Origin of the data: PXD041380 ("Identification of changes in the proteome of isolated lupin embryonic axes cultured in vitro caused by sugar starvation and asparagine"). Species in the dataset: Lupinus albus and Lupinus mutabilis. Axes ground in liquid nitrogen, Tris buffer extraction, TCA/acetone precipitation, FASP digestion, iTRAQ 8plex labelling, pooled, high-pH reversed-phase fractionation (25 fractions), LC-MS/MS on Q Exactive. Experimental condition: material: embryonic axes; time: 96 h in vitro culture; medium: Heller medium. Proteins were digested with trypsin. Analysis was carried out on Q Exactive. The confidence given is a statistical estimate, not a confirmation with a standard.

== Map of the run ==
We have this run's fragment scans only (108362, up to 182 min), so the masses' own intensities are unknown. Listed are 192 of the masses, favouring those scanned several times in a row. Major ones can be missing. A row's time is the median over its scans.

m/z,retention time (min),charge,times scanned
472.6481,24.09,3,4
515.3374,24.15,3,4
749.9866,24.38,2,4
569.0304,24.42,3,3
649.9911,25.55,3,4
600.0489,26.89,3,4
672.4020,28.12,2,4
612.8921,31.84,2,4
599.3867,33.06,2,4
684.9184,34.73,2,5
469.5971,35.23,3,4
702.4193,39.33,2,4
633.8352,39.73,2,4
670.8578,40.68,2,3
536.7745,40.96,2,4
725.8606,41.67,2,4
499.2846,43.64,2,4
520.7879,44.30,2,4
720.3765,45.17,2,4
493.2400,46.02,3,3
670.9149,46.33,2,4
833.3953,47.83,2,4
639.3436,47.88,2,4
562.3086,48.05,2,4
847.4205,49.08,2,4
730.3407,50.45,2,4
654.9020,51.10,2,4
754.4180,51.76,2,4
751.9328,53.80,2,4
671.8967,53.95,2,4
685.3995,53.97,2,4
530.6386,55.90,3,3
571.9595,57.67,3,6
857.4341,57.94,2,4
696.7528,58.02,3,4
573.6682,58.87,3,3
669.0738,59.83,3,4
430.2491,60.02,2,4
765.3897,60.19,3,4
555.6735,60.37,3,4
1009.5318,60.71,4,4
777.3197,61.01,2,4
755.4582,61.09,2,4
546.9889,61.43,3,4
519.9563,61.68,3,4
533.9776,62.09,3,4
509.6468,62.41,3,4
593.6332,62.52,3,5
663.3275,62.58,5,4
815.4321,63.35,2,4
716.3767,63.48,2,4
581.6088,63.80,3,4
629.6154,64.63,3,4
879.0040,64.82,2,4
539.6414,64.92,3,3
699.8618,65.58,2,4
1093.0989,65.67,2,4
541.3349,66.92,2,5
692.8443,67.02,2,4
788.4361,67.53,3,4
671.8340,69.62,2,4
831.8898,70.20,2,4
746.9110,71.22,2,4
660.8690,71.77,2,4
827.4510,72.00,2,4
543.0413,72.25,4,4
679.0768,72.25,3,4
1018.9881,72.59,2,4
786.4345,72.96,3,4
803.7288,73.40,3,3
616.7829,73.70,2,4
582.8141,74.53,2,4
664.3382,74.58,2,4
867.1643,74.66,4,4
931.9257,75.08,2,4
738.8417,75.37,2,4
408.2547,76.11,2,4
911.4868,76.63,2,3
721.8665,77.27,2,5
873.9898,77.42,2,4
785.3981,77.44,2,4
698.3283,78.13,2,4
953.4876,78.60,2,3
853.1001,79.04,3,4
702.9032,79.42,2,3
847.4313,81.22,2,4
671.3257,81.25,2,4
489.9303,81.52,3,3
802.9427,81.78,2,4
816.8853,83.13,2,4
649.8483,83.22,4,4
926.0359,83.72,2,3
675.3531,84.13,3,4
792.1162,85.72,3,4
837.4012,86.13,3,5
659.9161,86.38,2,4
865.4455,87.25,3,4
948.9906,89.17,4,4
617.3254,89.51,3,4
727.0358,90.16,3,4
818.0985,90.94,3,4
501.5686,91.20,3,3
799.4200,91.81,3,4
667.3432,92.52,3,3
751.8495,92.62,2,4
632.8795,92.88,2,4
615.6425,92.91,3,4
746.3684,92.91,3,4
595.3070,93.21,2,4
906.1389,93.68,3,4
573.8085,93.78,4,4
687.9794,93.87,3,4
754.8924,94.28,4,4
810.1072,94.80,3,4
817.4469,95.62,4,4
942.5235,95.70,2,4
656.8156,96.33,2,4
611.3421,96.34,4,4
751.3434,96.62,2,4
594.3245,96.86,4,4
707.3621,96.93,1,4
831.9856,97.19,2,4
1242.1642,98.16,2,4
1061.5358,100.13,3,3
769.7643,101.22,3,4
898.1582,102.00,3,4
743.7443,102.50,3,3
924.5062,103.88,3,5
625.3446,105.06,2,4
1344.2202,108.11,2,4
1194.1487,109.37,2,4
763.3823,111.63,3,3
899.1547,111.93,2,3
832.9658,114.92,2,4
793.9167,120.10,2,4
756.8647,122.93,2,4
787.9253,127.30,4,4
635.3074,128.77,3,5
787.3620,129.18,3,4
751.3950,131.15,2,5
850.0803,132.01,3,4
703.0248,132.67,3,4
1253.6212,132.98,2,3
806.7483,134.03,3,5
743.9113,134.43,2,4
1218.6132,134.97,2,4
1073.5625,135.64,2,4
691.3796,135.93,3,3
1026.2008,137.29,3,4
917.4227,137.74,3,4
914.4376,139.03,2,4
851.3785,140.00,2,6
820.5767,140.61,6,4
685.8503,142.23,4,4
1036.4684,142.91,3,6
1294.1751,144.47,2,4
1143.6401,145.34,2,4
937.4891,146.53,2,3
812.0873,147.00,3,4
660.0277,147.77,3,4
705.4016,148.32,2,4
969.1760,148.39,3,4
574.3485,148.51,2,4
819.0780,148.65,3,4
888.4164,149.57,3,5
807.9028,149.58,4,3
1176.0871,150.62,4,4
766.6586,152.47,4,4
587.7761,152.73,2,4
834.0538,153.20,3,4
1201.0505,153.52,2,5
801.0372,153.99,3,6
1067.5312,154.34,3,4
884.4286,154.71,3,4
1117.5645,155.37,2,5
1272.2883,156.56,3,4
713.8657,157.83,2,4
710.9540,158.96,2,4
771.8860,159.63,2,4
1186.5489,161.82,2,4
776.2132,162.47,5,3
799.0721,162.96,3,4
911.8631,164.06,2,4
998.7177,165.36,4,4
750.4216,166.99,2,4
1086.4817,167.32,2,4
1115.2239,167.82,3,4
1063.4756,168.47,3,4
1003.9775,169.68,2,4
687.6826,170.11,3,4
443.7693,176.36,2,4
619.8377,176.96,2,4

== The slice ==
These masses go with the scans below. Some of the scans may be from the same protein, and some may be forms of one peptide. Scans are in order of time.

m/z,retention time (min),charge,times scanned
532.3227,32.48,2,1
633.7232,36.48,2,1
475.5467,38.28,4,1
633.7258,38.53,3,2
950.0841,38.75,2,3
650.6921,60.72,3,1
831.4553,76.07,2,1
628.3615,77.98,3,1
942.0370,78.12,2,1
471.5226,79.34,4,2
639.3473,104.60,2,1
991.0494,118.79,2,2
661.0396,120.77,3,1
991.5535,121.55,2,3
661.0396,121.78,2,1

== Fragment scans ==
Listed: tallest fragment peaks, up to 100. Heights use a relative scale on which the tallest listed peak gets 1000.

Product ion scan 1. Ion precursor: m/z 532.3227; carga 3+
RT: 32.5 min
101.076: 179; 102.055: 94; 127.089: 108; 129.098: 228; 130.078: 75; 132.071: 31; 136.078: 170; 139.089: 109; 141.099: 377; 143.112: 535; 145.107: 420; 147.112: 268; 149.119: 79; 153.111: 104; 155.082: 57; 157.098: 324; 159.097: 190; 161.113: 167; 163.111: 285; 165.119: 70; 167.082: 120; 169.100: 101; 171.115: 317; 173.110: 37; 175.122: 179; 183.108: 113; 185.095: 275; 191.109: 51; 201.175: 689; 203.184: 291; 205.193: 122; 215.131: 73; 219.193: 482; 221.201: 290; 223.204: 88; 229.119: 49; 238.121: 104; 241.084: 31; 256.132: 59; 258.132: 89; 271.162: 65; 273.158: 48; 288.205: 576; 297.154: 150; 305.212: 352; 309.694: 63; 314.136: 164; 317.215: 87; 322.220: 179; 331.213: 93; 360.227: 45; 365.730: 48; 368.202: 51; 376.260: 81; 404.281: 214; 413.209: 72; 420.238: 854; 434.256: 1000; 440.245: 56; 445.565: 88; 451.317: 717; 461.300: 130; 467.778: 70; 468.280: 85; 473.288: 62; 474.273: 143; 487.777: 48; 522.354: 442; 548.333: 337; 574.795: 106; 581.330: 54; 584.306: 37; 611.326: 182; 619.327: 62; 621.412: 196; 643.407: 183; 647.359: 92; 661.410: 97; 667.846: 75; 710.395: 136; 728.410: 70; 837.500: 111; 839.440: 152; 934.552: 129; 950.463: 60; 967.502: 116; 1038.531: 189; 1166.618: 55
Annotated peaks: y1 (451.317), y2 (522.354), y3 (621.412), y5 (837.500), y6 (934.552), y6²⁺ (467.778), b2 (548.333), b3 (661.410), b3²⁺ (331.213), b6²⁺ (487.777), b3-H2O (643.407), Imm-E (102.055), cleaved tag (305.212)
Shortlist:
* DK(+304.21)IPSEVAK(+304.21), secure, 99%

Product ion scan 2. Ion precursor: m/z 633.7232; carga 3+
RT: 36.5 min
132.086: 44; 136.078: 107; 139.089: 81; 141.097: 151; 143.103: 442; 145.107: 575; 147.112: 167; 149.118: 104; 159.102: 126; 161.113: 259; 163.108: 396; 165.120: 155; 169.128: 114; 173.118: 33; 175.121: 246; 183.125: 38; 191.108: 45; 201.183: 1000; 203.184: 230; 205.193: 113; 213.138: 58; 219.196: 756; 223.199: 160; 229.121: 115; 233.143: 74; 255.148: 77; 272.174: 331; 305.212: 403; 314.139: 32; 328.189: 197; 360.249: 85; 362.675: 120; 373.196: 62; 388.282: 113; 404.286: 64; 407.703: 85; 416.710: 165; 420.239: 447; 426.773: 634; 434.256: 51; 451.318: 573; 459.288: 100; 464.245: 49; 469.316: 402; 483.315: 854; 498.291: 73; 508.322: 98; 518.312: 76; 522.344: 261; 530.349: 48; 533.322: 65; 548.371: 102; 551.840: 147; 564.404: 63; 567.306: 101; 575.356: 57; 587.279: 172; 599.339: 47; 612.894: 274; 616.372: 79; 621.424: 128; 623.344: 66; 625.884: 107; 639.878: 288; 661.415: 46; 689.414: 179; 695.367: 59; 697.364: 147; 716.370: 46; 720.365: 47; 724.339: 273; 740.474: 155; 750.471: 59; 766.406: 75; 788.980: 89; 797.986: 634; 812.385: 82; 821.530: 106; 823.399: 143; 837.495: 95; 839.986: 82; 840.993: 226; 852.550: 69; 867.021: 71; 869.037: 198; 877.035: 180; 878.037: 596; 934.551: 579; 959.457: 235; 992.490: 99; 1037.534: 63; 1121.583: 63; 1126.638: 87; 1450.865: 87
Relative to scan 1, the neutral mass is about 304.20 Da heavier. Shared peaks include that scan's y1, y3, y5 and y6. Shifted by that mass, divided by the ion's charge: that scan's b2 to 852.550, b3²⁺ to 483.315, b6²⁺ to 639.878.
Annotated peaks: y1 (451.318), y3 (621.424), y4 (750.471), y5 (837.495), y6 (934.551), y8²⁺ (740.474), b1 (420.239), b2 (852.550), b2²⁺ (426.773), b3²⁺ (483.315), b5²⁺ (575.356), b6²⁺ (639.878), b7²⁺ (689.414), cleaved tag (305.212)
Shortlist:
* (+304.21)-DK(+304.21)IPSEVAK(+304.21), probable, 90%

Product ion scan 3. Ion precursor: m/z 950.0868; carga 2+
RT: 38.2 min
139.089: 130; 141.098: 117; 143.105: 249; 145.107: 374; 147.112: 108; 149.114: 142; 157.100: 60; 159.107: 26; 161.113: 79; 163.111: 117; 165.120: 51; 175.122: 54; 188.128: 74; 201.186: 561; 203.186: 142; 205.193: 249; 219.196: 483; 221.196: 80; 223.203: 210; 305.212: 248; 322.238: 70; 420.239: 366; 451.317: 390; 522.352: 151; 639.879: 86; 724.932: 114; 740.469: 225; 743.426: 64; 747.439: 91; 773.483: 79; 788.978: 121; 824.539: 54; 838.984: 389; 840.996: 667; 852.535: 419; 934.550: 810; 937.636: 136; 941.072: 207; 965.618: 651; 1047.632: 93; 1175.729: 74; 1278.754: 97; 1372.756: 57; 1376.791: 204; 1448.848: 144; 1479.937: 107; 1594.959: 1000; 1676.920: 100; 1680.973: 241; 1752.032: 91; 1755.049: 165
The same neutral mass as scan 2, at another charge, but 2 min later. Shared peaks include scan 2's b1, b2, b6²⁺, y1, y6 and y8²⁺.
Annotated peaks: y1 (451.317), y2 (522.352), y6 (934.550), y7 (1047.632), y8 (1479.937), y8²⁺ (740.469), b1 (420.239), b2 (852.535), b3 (965.618), b6 (1278.754), b6²⁺ (639.879), b8 (1448.848), b8²⁺ (724.932), a2 (824.539), a3 (937.636), prec-H2O²⁺ (941.072), cleaved tag (305.212)
Shortlist:
* (+304.21)-DK(+304.21)IPSEVAK(+304.21), secure, 99%

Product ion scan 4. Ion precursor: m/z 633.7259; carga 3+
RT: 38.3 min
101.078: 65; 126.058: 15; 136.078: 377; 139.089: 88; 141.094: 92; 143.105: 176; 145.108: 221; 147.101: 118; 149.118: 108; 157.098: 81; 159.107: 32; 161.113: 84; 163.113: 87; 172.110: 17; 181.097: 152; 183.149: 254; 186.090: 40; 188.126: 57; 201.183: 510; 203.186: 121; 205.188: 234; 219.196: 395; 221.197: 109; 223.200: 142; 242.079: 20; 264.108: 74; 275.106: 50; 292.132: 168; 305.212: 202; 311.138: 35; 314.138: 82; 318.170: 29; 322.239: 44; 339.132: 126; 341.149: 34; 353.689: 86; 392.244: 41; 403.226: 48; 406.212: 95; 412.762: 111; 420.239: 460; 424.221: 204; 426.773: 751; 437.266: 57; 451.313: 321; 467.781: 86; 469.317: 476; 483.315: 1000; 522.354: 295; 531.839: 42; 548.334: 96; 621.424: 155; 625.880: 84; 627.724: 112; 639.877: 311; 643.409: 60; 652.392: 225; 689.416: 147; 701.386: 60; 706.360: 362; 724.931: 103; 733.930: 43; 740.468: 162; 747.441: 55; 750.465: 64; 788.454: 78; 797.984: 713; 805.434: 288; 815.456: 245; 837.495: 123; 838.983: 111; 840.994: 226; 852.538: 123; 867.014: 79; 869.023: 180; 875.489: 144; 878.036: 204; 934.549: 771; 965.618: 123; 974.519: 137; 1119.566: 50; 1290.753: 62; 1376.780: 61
Same neutral mass as scan 3, at another charge and at about the same time. The peaks in common include scan 3's b2, b3, b6²⁺, b8²⁺, y1, y2, y6 and y8²⁺.
Annotated peaks: y1 (451.313), y2 (522.354), y3 (621.424), y4 (750.465), y5 (837.495), y6 (934.549), y6²⁺ (467.781), y8²⁺ (740.468), b1 (420.239), b2 (852.538), b2²⁺ (426.773), b3 (965.618), b3²⁺ (483.315), b4²⁺ (531.839), b6²⁺ (639.877), b7²⁺ (689.416), b8²⁺ (724.931), a1 (392.244), prec-H2O³⁺ (627.724), cleaved tag (305.212)
Shortlist:
* (+304.21)-DK(+304.21)IPSEVAK(+304.21), secure, 99%

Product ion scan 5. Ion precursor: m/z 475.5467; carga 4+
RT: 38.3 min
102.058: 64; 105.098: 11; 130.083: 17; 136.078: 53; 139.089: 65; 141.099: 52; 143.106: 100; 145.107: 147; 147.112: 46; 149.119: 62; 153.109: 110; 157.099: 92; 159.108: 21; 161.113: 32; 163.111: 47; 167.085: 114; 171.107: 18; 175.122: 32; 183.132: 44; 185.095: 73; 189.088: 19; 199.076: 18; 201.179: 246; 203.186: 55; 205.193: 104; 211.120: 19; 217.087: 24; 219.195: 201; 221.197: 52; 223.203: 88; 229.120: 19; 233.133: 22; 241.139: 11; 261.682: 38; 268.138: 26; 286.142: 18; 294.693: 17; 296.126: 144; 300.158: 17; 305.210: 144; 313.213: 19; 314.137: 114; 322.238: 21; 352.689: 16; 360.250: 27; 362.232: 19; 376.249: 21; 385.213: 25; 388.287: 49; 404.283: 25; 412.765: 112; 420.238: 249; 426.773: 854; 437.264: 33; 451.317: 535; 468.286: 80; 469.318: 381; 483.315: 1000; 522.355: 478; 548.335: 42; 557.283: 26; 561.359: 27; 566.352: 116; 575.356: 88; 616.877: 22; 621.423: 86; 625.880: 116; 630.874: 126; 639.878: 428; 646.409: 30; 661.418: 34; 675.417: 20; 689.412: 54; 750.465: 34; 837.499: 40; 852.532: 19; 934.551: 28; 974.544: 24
Same neutral mass as scan 3, in a different charge state and at about the same time. Recurring here: scan 3's b1, b2, b6²⁺, y1, y2 and y6.
Annotated peaks: y1 (451.317), y2 (522.355), y2²⁺ (261.682), y3 (621.423), y4 (750.465), y5 (837.499), y6 (934.551), b1 (420.238), b2 (852.532), b2²⁺ (426.773), b3²⁺ (483.315), b5²⁺ (575.356), b6²⁺ (639.878), b7²⁺ (689.412), b5-H2O²⁺ (566.352), b6-H2O²⁺ (630.874), int. EV (229.120), cleaved tag (305.210)
Shortlist:
* (+304.21)-DK(+304.21)IPSEVAK(+304.21), secure, 99%

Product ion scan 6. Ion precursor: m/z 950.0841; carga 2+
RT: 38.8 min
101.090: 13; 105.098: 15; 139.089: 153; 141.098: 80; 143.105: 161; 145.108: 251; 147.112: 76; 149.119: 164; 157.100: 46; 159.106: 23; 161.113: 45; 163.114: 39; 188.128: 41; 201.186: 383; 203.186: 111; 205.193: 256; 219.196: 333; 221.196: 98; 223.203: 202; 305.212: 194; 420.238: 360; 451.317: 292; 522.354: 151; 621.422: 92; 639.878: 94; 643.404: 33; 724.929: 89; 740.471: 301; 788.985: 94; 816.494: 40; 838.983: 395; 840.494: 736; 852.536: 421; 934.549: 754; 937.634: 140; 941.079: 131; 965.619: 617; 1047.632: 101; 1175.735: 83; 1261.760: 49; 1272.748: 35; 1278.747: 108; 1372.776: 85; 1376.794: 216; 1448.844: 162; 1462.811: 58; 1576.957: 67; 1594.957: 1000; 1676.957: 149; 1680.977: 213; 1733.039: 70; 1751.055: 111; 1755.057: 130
The same neutral mass as scan 4, in a different charge state and at about the same time. Shared peaks include scan 4's b3, b6²⁺, b8²⁺, y1, y2, y3, y6 and y8²⁺.
Annotated peaks: y1 (451.317), y2 (522.354), y3 (621.422), y6 (934.549), y7 (1047.632), y8²⁺ (740.471), b1 (420.238), b2 (852.536), b3 (965.619), b6 (1278.747), b6²⁺ (639.878), b8 (1448.844), b8²⁺ (724.929), a3 (937.634), prec-H2O²⁺ (941.079), cleaved tag (305.212)
Shortlist:
* (+304.21)-DK(+304.21)IPSEVAK(+304.21), secure, 99%

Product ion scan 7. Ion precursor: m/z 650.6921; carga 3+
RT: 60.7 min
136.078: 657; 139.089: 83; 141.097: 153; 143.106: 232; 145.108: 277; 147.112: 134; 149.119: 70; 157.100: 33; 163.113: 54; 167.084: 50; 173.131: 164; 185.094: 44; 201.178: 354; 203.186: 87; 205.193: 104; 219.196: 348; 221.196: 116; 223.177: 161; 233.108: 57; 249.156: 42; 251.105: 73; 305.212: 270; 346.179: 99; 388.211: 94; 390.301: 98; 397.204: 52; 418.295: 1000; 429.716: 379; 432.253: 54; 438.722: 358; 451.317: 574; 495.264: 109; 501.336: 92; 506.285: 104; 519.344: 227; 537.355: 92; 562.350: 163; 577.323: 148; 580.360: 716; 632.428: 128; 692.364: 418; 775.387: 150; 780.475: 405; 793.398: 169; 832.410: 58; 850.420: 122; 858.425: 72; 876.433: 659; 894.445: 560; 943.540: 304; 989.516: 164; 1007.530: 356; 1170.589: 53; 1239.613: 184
Annotated peaks: y1 (451.317), y2 (580.360), y4 (780.475), y5 (943.540), b2 (506.285), b3 (577.323), b5 (793.398), b6 (894.445), b7 (1007.530), b8 (1170.589), y2-H2O (562.350), b5-H2O (775.387), b6-H2O (876.433), b7-H2O (989.516), b9-H2O (1239.613), cleaved tag (305.212)
Shortlist:
* (+304.21)-NSADTTIYSIEK(+304.21), secure, 99%

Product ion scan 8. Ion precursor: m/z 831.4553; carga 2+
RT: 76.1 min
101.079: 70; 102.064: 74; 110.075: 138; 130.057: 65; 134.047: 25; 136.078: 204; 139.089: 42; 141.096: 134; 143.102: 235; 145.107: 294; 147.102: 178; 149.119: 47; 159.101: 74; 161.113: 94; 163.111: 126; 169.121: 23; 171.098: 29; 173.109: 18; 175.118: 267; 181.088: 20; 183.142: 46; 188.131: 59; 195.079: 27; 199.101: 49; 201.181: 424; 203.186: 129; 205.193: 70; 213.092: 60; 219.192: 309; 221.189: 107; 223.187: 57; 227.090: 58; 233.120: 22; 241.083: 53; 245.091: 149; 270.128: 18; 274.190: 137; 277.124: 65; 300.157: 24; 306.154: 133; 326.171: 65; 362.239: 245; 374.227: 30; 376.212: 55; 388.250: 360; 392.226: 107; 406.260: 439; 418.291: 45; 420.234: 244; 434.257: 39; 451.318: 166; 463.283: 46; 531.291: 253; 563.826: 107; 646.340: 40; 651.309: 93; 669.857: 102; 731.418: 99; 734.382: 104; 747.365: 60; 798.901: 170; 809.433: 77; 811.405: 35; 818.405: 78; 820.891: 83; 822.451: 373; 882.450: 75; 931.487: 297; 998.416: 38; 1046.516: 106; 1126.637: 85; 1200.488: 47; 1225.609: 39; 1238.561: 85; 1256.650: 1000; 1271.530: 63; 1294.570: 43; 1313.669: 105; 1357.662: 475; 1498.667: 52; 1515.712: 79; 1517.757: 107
Annotated peaks: y1 (175.118), y2 (274.190), y4 (531.291), y6 (747.365), y7 (818.405), y8 (931.487), y9 (1046.516), y11 (1256.650), b1 (406.260), b4 (731.418), prec-H2O²⁺ (822.451), int. DLA (300.157), int. PLD (326.171)
Shortlist:
* (+304.21)-TPLDLATN(+0.98)QEVR, probable, 95%

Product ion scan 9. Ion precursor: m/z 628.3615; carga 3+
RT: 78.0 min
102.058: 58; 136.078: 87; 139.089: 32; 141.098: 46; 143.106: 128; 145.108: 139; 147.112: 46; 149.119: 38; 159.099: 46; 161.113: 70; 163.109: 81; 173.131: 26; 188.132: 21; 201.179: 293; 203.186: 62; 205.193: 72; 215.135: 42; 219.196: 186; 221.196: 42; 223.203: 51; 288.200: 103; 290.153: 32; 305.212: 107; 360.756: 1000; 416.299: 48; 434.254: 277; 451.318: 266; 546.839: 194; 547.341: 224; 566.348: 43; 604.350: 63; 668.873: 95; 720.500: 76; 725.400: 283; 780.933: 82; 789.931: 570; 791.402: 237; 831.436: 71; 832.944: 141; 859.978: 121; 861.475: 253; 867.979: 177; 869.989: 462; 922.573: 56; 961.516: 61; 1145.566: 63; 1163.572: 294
Annotated peaks: y1 (451.318), y3 (720.500), y3²⁺ (360.756), y5 (922.573), y7²⁺ (546.839), y8²⁺ (604.350), y9²⁺ (668.873), b1 (434.254), b2 (547.341), b4 (791.402), b6 (961.516), b8 (1163.572), b8-H2O (1145.566), cleaved tag (305.212)
Shortlist:
* (+304.21)-EIEDAVSDLRK(+304.21), secure, 99%

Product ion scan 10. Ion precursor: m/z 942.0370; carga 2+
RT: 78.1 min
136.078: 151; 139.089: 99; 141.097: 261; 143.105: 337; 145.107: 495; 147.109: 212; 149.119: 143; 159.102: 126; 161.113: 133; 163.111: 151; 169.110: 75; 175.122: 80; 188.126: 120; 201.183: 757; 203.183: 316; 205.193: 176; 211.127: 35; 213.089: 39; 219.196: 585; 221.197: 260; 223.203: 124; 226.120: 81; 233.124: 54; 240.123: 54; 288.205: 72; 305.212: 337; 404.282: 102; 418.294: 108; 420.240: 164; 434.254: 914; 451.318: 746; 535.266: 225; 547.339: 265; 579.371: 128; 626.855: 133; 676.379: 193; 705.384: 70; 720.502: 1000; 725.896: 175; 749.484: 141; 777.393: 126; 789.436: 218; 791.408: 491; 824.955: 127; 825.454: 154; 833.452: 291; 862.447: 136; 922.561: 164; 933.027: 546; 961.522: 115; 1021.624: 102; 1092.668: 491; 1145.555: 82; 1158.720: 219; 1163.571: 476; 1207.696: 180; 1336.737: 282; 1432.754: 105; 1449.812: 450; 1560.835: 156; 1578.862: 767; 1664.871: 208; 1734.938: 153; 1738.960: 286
Same neutral mass as scan 9, in a different charge state and at about the same time. The peaks in common include that scan's b1, b2, b4, b6, b8, y1, y3 and y5.
Annotated peaks: y1 (451.318), y3 (720.502), y5 (922.561), y6 (1021.624), y7 (1092.668), y8 (1207.696), y9 (1336.737), y10 (1449.812), b1 (434.254), b2 (547.339), b3 (676.379), b4 (791.408), b5 (862.447), b6 (961.522), b8 (1163.571), b10 (1432.754), b8-H2O (1145.555), prec-H2O²⁺ (933.027), cleaved tag (305.212)
Shortlist:
* (+304.21)-EIEDAVSDLRK(+304.21), secure, 99%

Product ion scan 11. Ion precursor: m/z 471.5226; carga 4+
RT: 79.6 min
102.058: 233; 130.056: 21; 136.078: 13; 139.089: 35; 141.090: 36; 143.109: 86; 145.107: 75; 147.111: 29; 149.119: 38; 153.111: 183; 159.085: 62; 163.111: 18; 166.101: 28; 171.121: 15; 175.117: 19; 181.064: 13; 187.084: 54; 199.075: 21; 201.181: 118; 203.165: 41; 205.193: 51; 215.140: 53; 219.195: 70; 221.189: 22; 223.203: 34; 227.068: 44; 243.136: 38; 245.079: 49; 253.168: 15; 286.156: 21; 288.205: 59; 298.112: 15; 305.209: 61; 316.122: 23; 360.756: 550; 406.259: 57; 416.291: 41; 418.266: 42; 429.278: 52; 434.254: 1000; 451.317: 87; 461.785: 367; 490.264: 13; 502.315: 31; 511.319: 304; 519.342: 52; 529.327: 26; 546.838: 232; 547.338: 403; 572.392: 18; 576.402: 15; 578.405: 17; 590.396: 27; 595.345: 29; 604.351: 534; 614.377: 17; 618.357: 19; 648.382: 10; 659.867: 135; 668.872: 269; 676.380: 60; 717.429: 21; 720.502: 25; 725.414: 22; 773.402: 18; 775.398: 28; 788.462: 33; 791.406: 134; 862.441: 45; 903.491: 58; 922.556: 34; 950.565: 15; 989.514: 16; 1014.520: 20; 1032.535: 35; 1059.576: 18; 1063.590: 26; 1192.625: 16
The same neutral mass as scan 9, in a different charge state, but 2 min later. The peaks in common include scan 9's b4, y1, y3, y3²⁺, y5, y7²⁺, y8²⁺ and y9²⁺.
Annotated peaks: y1 (451.317), y3 (720.502), y3²⁺ (360.756), y4²⁺ (418.266), y5 (922.556), y5²⁺ (461.785), y6²⁺ (511.319), y7²⁺ (546.838), y8²⁺ (604.351), y9²⁺ (668.872), y10²⁺ (725.414), b1 (434.254), b2 (547.338), b3 (676.380), b4 (791.406), b5 (862.441), y2-NH3 (590.396), y6-H2O²⁺ (502.315), y8-H2O²⁺ (595.345), y9-H2O²⁺ (659.867), b2-H2O (529.327), b4-H2O (773.402), a1 (406.259), a2 (519.342), a3 (648.382)
Shortlist:
* (+304.21)-EIEDAVSDLRK(+304.21), secure, 99%

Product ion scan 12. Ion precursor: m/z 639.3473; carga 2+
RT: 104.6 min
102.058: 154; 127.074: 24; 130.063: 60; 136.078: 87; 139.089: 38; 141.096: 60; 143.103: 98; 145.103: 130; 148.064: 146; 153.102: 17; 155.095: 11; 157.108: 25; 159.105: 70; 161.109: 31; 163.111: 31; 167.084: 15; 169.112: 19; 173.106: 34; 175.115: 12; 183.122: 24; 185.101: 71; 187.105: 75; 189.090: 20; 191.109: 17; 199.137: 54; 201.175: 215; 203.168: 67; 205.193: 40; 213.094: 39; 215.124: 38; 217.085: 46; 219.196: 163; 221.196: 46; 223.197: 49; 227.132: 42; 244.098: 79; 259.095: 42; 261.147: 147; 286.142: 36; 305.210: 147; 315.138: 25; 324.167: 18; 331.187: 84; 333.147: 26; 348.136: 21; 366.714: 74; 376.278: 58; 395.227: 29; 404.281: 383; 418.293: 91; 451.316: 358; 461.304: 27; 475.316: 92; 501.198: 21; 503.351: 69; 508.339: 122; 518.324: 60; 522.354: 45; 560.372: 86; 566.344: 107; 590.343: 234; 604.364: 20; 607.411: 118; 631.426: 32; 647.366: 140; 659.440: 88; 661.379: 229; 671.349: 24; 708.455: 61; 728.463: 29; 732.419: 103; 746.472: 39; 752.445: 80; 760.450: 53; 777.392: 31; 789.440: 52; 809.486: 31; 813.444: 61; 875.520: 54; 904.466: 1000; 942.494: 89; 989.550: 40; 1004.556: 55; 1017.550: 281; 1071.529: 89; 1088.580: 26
Annotated peaks: y2 (261.147), b1 (404.281), b2 (475.316), b3 (590.343), b4 (661.379), b5 (732.419), b6 (789.440), b7 (904.466), b8 (1017.550), a8 (989.550), int. GDL (286.142), cleaved tag (305.210)
Shortlist:
* (+304.21)-VADAAGDLLE, secure, 99%

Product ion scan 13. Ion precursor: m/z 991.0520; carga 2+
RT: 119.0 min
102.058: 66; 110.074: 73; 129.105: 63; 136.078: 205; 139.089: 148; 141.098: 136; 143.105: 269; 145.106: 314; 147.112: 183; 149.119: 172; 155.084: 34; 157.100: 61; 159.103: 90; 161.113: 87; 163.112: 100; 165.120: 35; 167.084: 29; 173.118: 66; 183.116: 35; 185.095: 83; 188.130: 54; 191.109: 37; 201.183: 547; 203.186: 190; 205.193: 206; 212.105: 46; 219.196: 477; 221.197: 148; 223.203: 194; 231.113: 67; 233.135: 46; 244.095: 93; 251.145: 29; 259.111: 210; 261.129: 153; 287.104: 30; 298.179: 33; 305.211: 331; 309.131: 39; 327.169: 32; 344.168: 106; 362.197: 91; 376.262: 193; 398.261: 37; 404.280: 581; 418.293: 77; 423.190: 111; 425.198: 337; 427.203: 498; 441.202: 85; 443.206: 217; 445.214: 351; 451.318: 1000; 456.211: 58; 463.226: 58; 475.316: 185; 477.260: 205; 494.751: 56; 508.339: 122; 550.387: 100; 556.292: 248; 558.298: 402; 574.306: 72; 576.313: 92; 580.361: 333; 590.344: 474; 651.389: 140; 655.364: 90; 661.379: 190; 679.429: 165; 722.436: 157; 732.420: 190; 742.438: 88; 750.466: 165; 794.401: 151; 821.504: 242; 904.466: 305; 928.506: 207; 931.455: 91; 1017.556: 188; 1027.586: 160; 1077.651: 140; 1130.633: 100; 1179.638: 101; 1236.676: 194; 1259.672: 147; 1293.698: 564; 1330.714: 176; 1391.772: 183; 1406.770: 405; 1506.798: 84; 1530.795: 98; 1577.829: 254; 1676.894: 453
Compared with scan 12, this peptide measures about 703.41 Da heavier. The peaks in common include that scan's b1, b2, b3, b4, b5, b7 and b8.
Annotated peaks: y1 (451.318), y2 (580.361), y3 (651.389), y4 (722.436), y7 (1077.651), y11 (1391.772), y12 (1506.798), y13 (1577.829), b1 (404.280), b2 (475.316), b3 (590.344), b4 (661.379), b5 (732.420), b7 (904.466), b8 (1017.556), b9 (1130.633), b10 (1259.672), b11 (1330.714), b13 (1530.795), cleaved tag (305.211)
Shortlist:
* (+304.21)-VADAAGDLLEAAEK(+304.21), secure, 99%

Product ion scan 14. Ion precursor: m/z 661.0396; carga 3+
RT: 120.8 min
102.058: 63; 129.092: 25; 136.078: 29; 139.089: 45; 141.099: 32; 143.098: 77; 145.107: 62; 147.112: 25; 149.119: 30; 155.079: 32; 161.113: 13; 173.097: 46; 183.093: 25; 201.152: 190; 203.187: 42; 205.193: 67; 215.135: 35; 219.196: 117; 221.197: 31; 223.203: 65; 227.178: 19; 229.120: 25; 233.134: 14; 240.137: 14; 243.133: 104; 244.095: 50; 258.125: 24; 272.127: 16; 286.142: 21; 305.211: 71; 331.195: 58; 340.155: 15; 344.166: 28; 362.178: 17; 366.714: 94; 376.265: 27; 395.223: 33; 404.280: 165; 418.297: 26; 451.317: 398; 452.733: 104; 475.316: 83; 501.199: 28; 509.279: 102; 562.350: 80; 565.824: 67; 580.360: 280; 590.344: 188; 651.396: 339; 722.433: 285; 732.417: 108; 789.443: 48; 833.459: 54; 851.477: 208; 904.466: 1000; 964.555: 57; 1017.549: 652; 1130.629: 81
The same neutral mass as scan 13, in a different charge state, but 2 min later. The peaks in common include scan 13's b5, b7, b8, b9, y1, y2, y3 and y4.
Annotated peaks: y1 (451.317), y2 (580.360), y3 (651.396), y4 (722.433), y5 (851.477), y6 (964.555), b1 (404.280), b2 (475.316), b3 (590.344), b5 (732.417), b6 (789.443), b7 (904.466), b8 (1017.549), b9 (1130.629), y5-H2O (833.459), a3 (562.350), int. DL (229.120), int. LE (243.133), int. AGD (244.095), cleaved tag (305.211)
Shortlist:
* (+304.21)-VADAAGDLLEAAEK(+304.21), secure, 99%

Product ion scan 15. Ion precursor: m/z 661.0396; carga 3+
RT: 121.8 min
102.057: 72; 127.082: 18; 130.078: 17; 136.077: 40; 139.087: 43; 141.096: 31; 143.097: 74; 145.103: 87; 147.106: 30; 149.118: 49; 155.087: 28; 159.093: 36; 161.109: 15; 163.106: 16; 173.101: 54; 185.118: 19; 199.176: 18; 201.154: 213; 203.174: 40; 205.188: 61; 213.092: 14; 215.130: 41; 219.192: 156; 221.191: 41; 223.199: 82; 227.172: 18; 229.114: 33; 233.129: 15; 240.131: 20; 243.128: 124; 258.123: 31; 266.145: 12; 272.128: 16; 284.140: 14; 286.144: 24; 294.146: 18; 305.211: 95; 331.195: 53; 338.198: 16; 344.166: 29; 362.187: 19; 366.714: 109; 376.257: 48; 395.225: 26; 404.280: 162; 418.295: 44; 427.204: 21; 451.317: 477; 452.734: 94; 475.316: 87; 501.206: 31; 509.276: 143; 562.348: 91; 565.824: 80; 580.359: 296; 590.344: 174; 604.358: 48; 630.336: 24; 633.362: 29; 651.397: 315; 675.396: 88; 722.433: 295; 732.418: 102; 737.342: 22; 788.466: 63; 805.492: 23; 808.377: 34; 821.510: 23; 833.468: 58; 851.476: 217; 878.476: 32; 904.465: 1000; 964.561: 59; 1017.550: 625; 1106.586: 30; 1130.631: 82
The same precursor as scan 14. The peaks in common include scan 14's b8, b9, y1, y2, y3, y4, y5 and y6.
Annotated peaks: y1 (451.317), y2 (580.359), y3 (651.397), y4 (722.433), y5 (851.476), y6 (964.561), b1 (404.280), b2 (475.316), b3 (590.344), b5 (732.418), b7 (904.465), b8 (1017.550), b9 (1130.631), y5-H2O (833.468), a3 (562.348), int. LL (227.172), cleaved tag (305.211)
Shortlist:
* (+304.21)-VADAAGDLLEAAEK(+304.21), secure, 99%

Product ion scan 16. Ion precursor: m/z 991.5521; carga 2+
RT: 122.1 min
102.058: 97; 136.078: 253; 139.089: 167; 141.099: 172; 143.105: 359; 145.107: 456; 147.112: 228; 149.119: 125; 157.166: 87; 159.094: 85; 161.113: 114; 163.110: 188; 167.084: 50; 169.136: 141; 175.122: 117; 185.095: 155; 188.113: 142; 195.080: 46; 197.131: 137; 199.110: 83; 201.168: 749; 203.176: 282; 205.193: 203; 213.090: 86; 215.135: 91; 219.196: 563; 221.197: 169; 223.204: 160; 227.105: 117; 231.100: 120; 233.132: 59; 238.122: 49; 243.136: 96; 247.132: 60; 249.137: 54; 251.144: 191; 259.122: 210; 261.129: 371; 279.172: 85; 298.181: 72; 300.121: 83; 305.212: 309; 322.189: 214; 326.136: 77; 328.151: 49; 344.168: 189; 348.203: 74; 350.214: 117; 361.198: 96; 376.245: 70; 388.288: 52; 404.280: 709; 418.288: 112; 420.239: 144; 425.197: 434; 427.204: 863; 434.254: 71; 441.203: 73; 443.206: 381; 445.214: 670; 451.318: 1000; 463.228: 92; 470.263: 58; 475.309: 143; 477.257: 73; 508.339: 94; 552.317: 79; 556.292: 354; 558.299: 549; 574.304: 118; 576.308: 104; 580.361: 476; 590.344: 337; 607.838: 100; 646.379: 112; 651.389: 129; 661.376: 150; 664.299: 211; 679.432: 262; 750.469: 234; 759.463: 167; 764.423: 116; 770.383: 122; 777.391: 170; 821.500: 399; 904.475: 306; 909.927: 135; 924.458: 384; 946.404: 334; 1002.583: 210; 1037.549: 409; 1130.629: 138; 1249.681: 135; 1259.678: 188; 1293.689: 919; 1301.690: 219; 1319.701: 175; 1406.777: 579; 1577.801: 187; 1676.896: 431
Annotated peaks: y1 (451.318), y2 (580.361), y3 (651.389), y9 (1249.681), y13 (1577.801), b1 (404.280), b2 (475.309), b3 (590.344), b4 (661.376), b7 (904.475), b9 (1130.629), b10 (1259.678), cleaved tag (305.212)
Shortlist:
* (+304.21)-VADAAGDLLEAAEK(+304.21) isolated at M+1, secure, 99%

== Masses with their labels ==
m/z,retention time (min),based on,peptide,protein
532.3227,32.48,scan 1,DK(+304.21)IPSEVAK(+304.21),"Heat shock 70 kDa protein, mitochondrial (A0A6A4NS75)"
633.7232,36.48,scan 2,(+304.21)-DK(+304.21)IPSEVAK(+304.21),"Heat shock 70 kDa protein, mitochondrial (A0A6A4NS75)"
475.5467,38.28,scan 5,(+304.21)-DK(+304.21)IPSEVAK(+304.21),"Heat shock 70 kDa protein, mitochondrial (A0A6A4NS75)"
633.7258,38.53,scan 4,(+304.21)-DK(+304.21)IPSEVAK(+304.21),"Heat shock 70 kDa protein, mitochondrial (A0A6A4NS75)"
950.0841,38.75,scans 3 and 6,(+304.21)-DK(+304.21)IPSEVAK(+304.21),"Heat shock 70 kDa protein, mitochondrial (A0A6A4NS75)"
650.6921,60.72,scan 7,(+304.21)-NSADTTIYSIEK(+304.21),"Heat shock 70 kDa protein, mitochondrial (A0A6A4NS75)"
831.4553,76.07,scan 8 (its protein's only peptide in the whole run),(+304.21)-TPLDLATN(+0.98)QEVR,Putative ankyrin repeat-containing domain-containing protein (A0A6A4QH79) (rests on one peptide)
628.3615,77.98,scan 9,(+304.21)-EIEDAVSDLRK(+304.21),"Heat shock 70 kDa protein, mitochondrial (A0A6A4NS75)"
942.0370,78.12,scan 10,(+304.21)-EIEDAVSDLRK(+304.21),"Heat shock 70 kDa protein, mitochondrial (A0A6A4NS75)"
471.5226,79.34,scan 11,(+304.21)-EIEDAVSDLRK(+304.21),"Heat shock 70 kDa protein, mitochondrial (A0A6A4NS75)"
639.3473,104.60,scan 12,(+304.21)-VADAAGDLLE,Uncharacterized protein (A0A6A5MFN6)
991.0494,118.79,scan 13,(+304.21)-VADAAGDLLEAAEK(+304.21),Uncharacterized protein (A0A6A5MFN6)
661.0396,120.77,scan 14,(+304.21)-VADAAGDLLEAAEK(+304.21),Uncharacterized protein (A0A6A5MFN6)
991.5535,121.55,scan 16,(+304.21)-VADAAGDLLEAAEK(+304.21) isolated at M+1,Uncharacterized protein (A0A6A5MFN6)
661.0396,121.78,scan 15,(+304.21)-VADAAGDLLEAAEK(+304.21),Uncharacterized protein (A0A6A5MFN6)

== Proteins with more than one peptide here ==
- Scans 1, 2, 3, 4, 5, 6, 7, 9, 10 and 11: 3 peptides of Heat shock 70 kDa protein, mitochondrial (Lalb_Chr18g0060311, A0A6A4NS75, Lupinus albus). These scans cover residues 582-593 and 600-619 of its 683 residues.
- Scans 12, 13, 14, 15 and 16: 2 peptides of Uncharacterized protein (Lalb_Chr05g0215091, A0A6A5MFN6, Lupinus albus). These scans cover residues 46-59 of its 141 residues.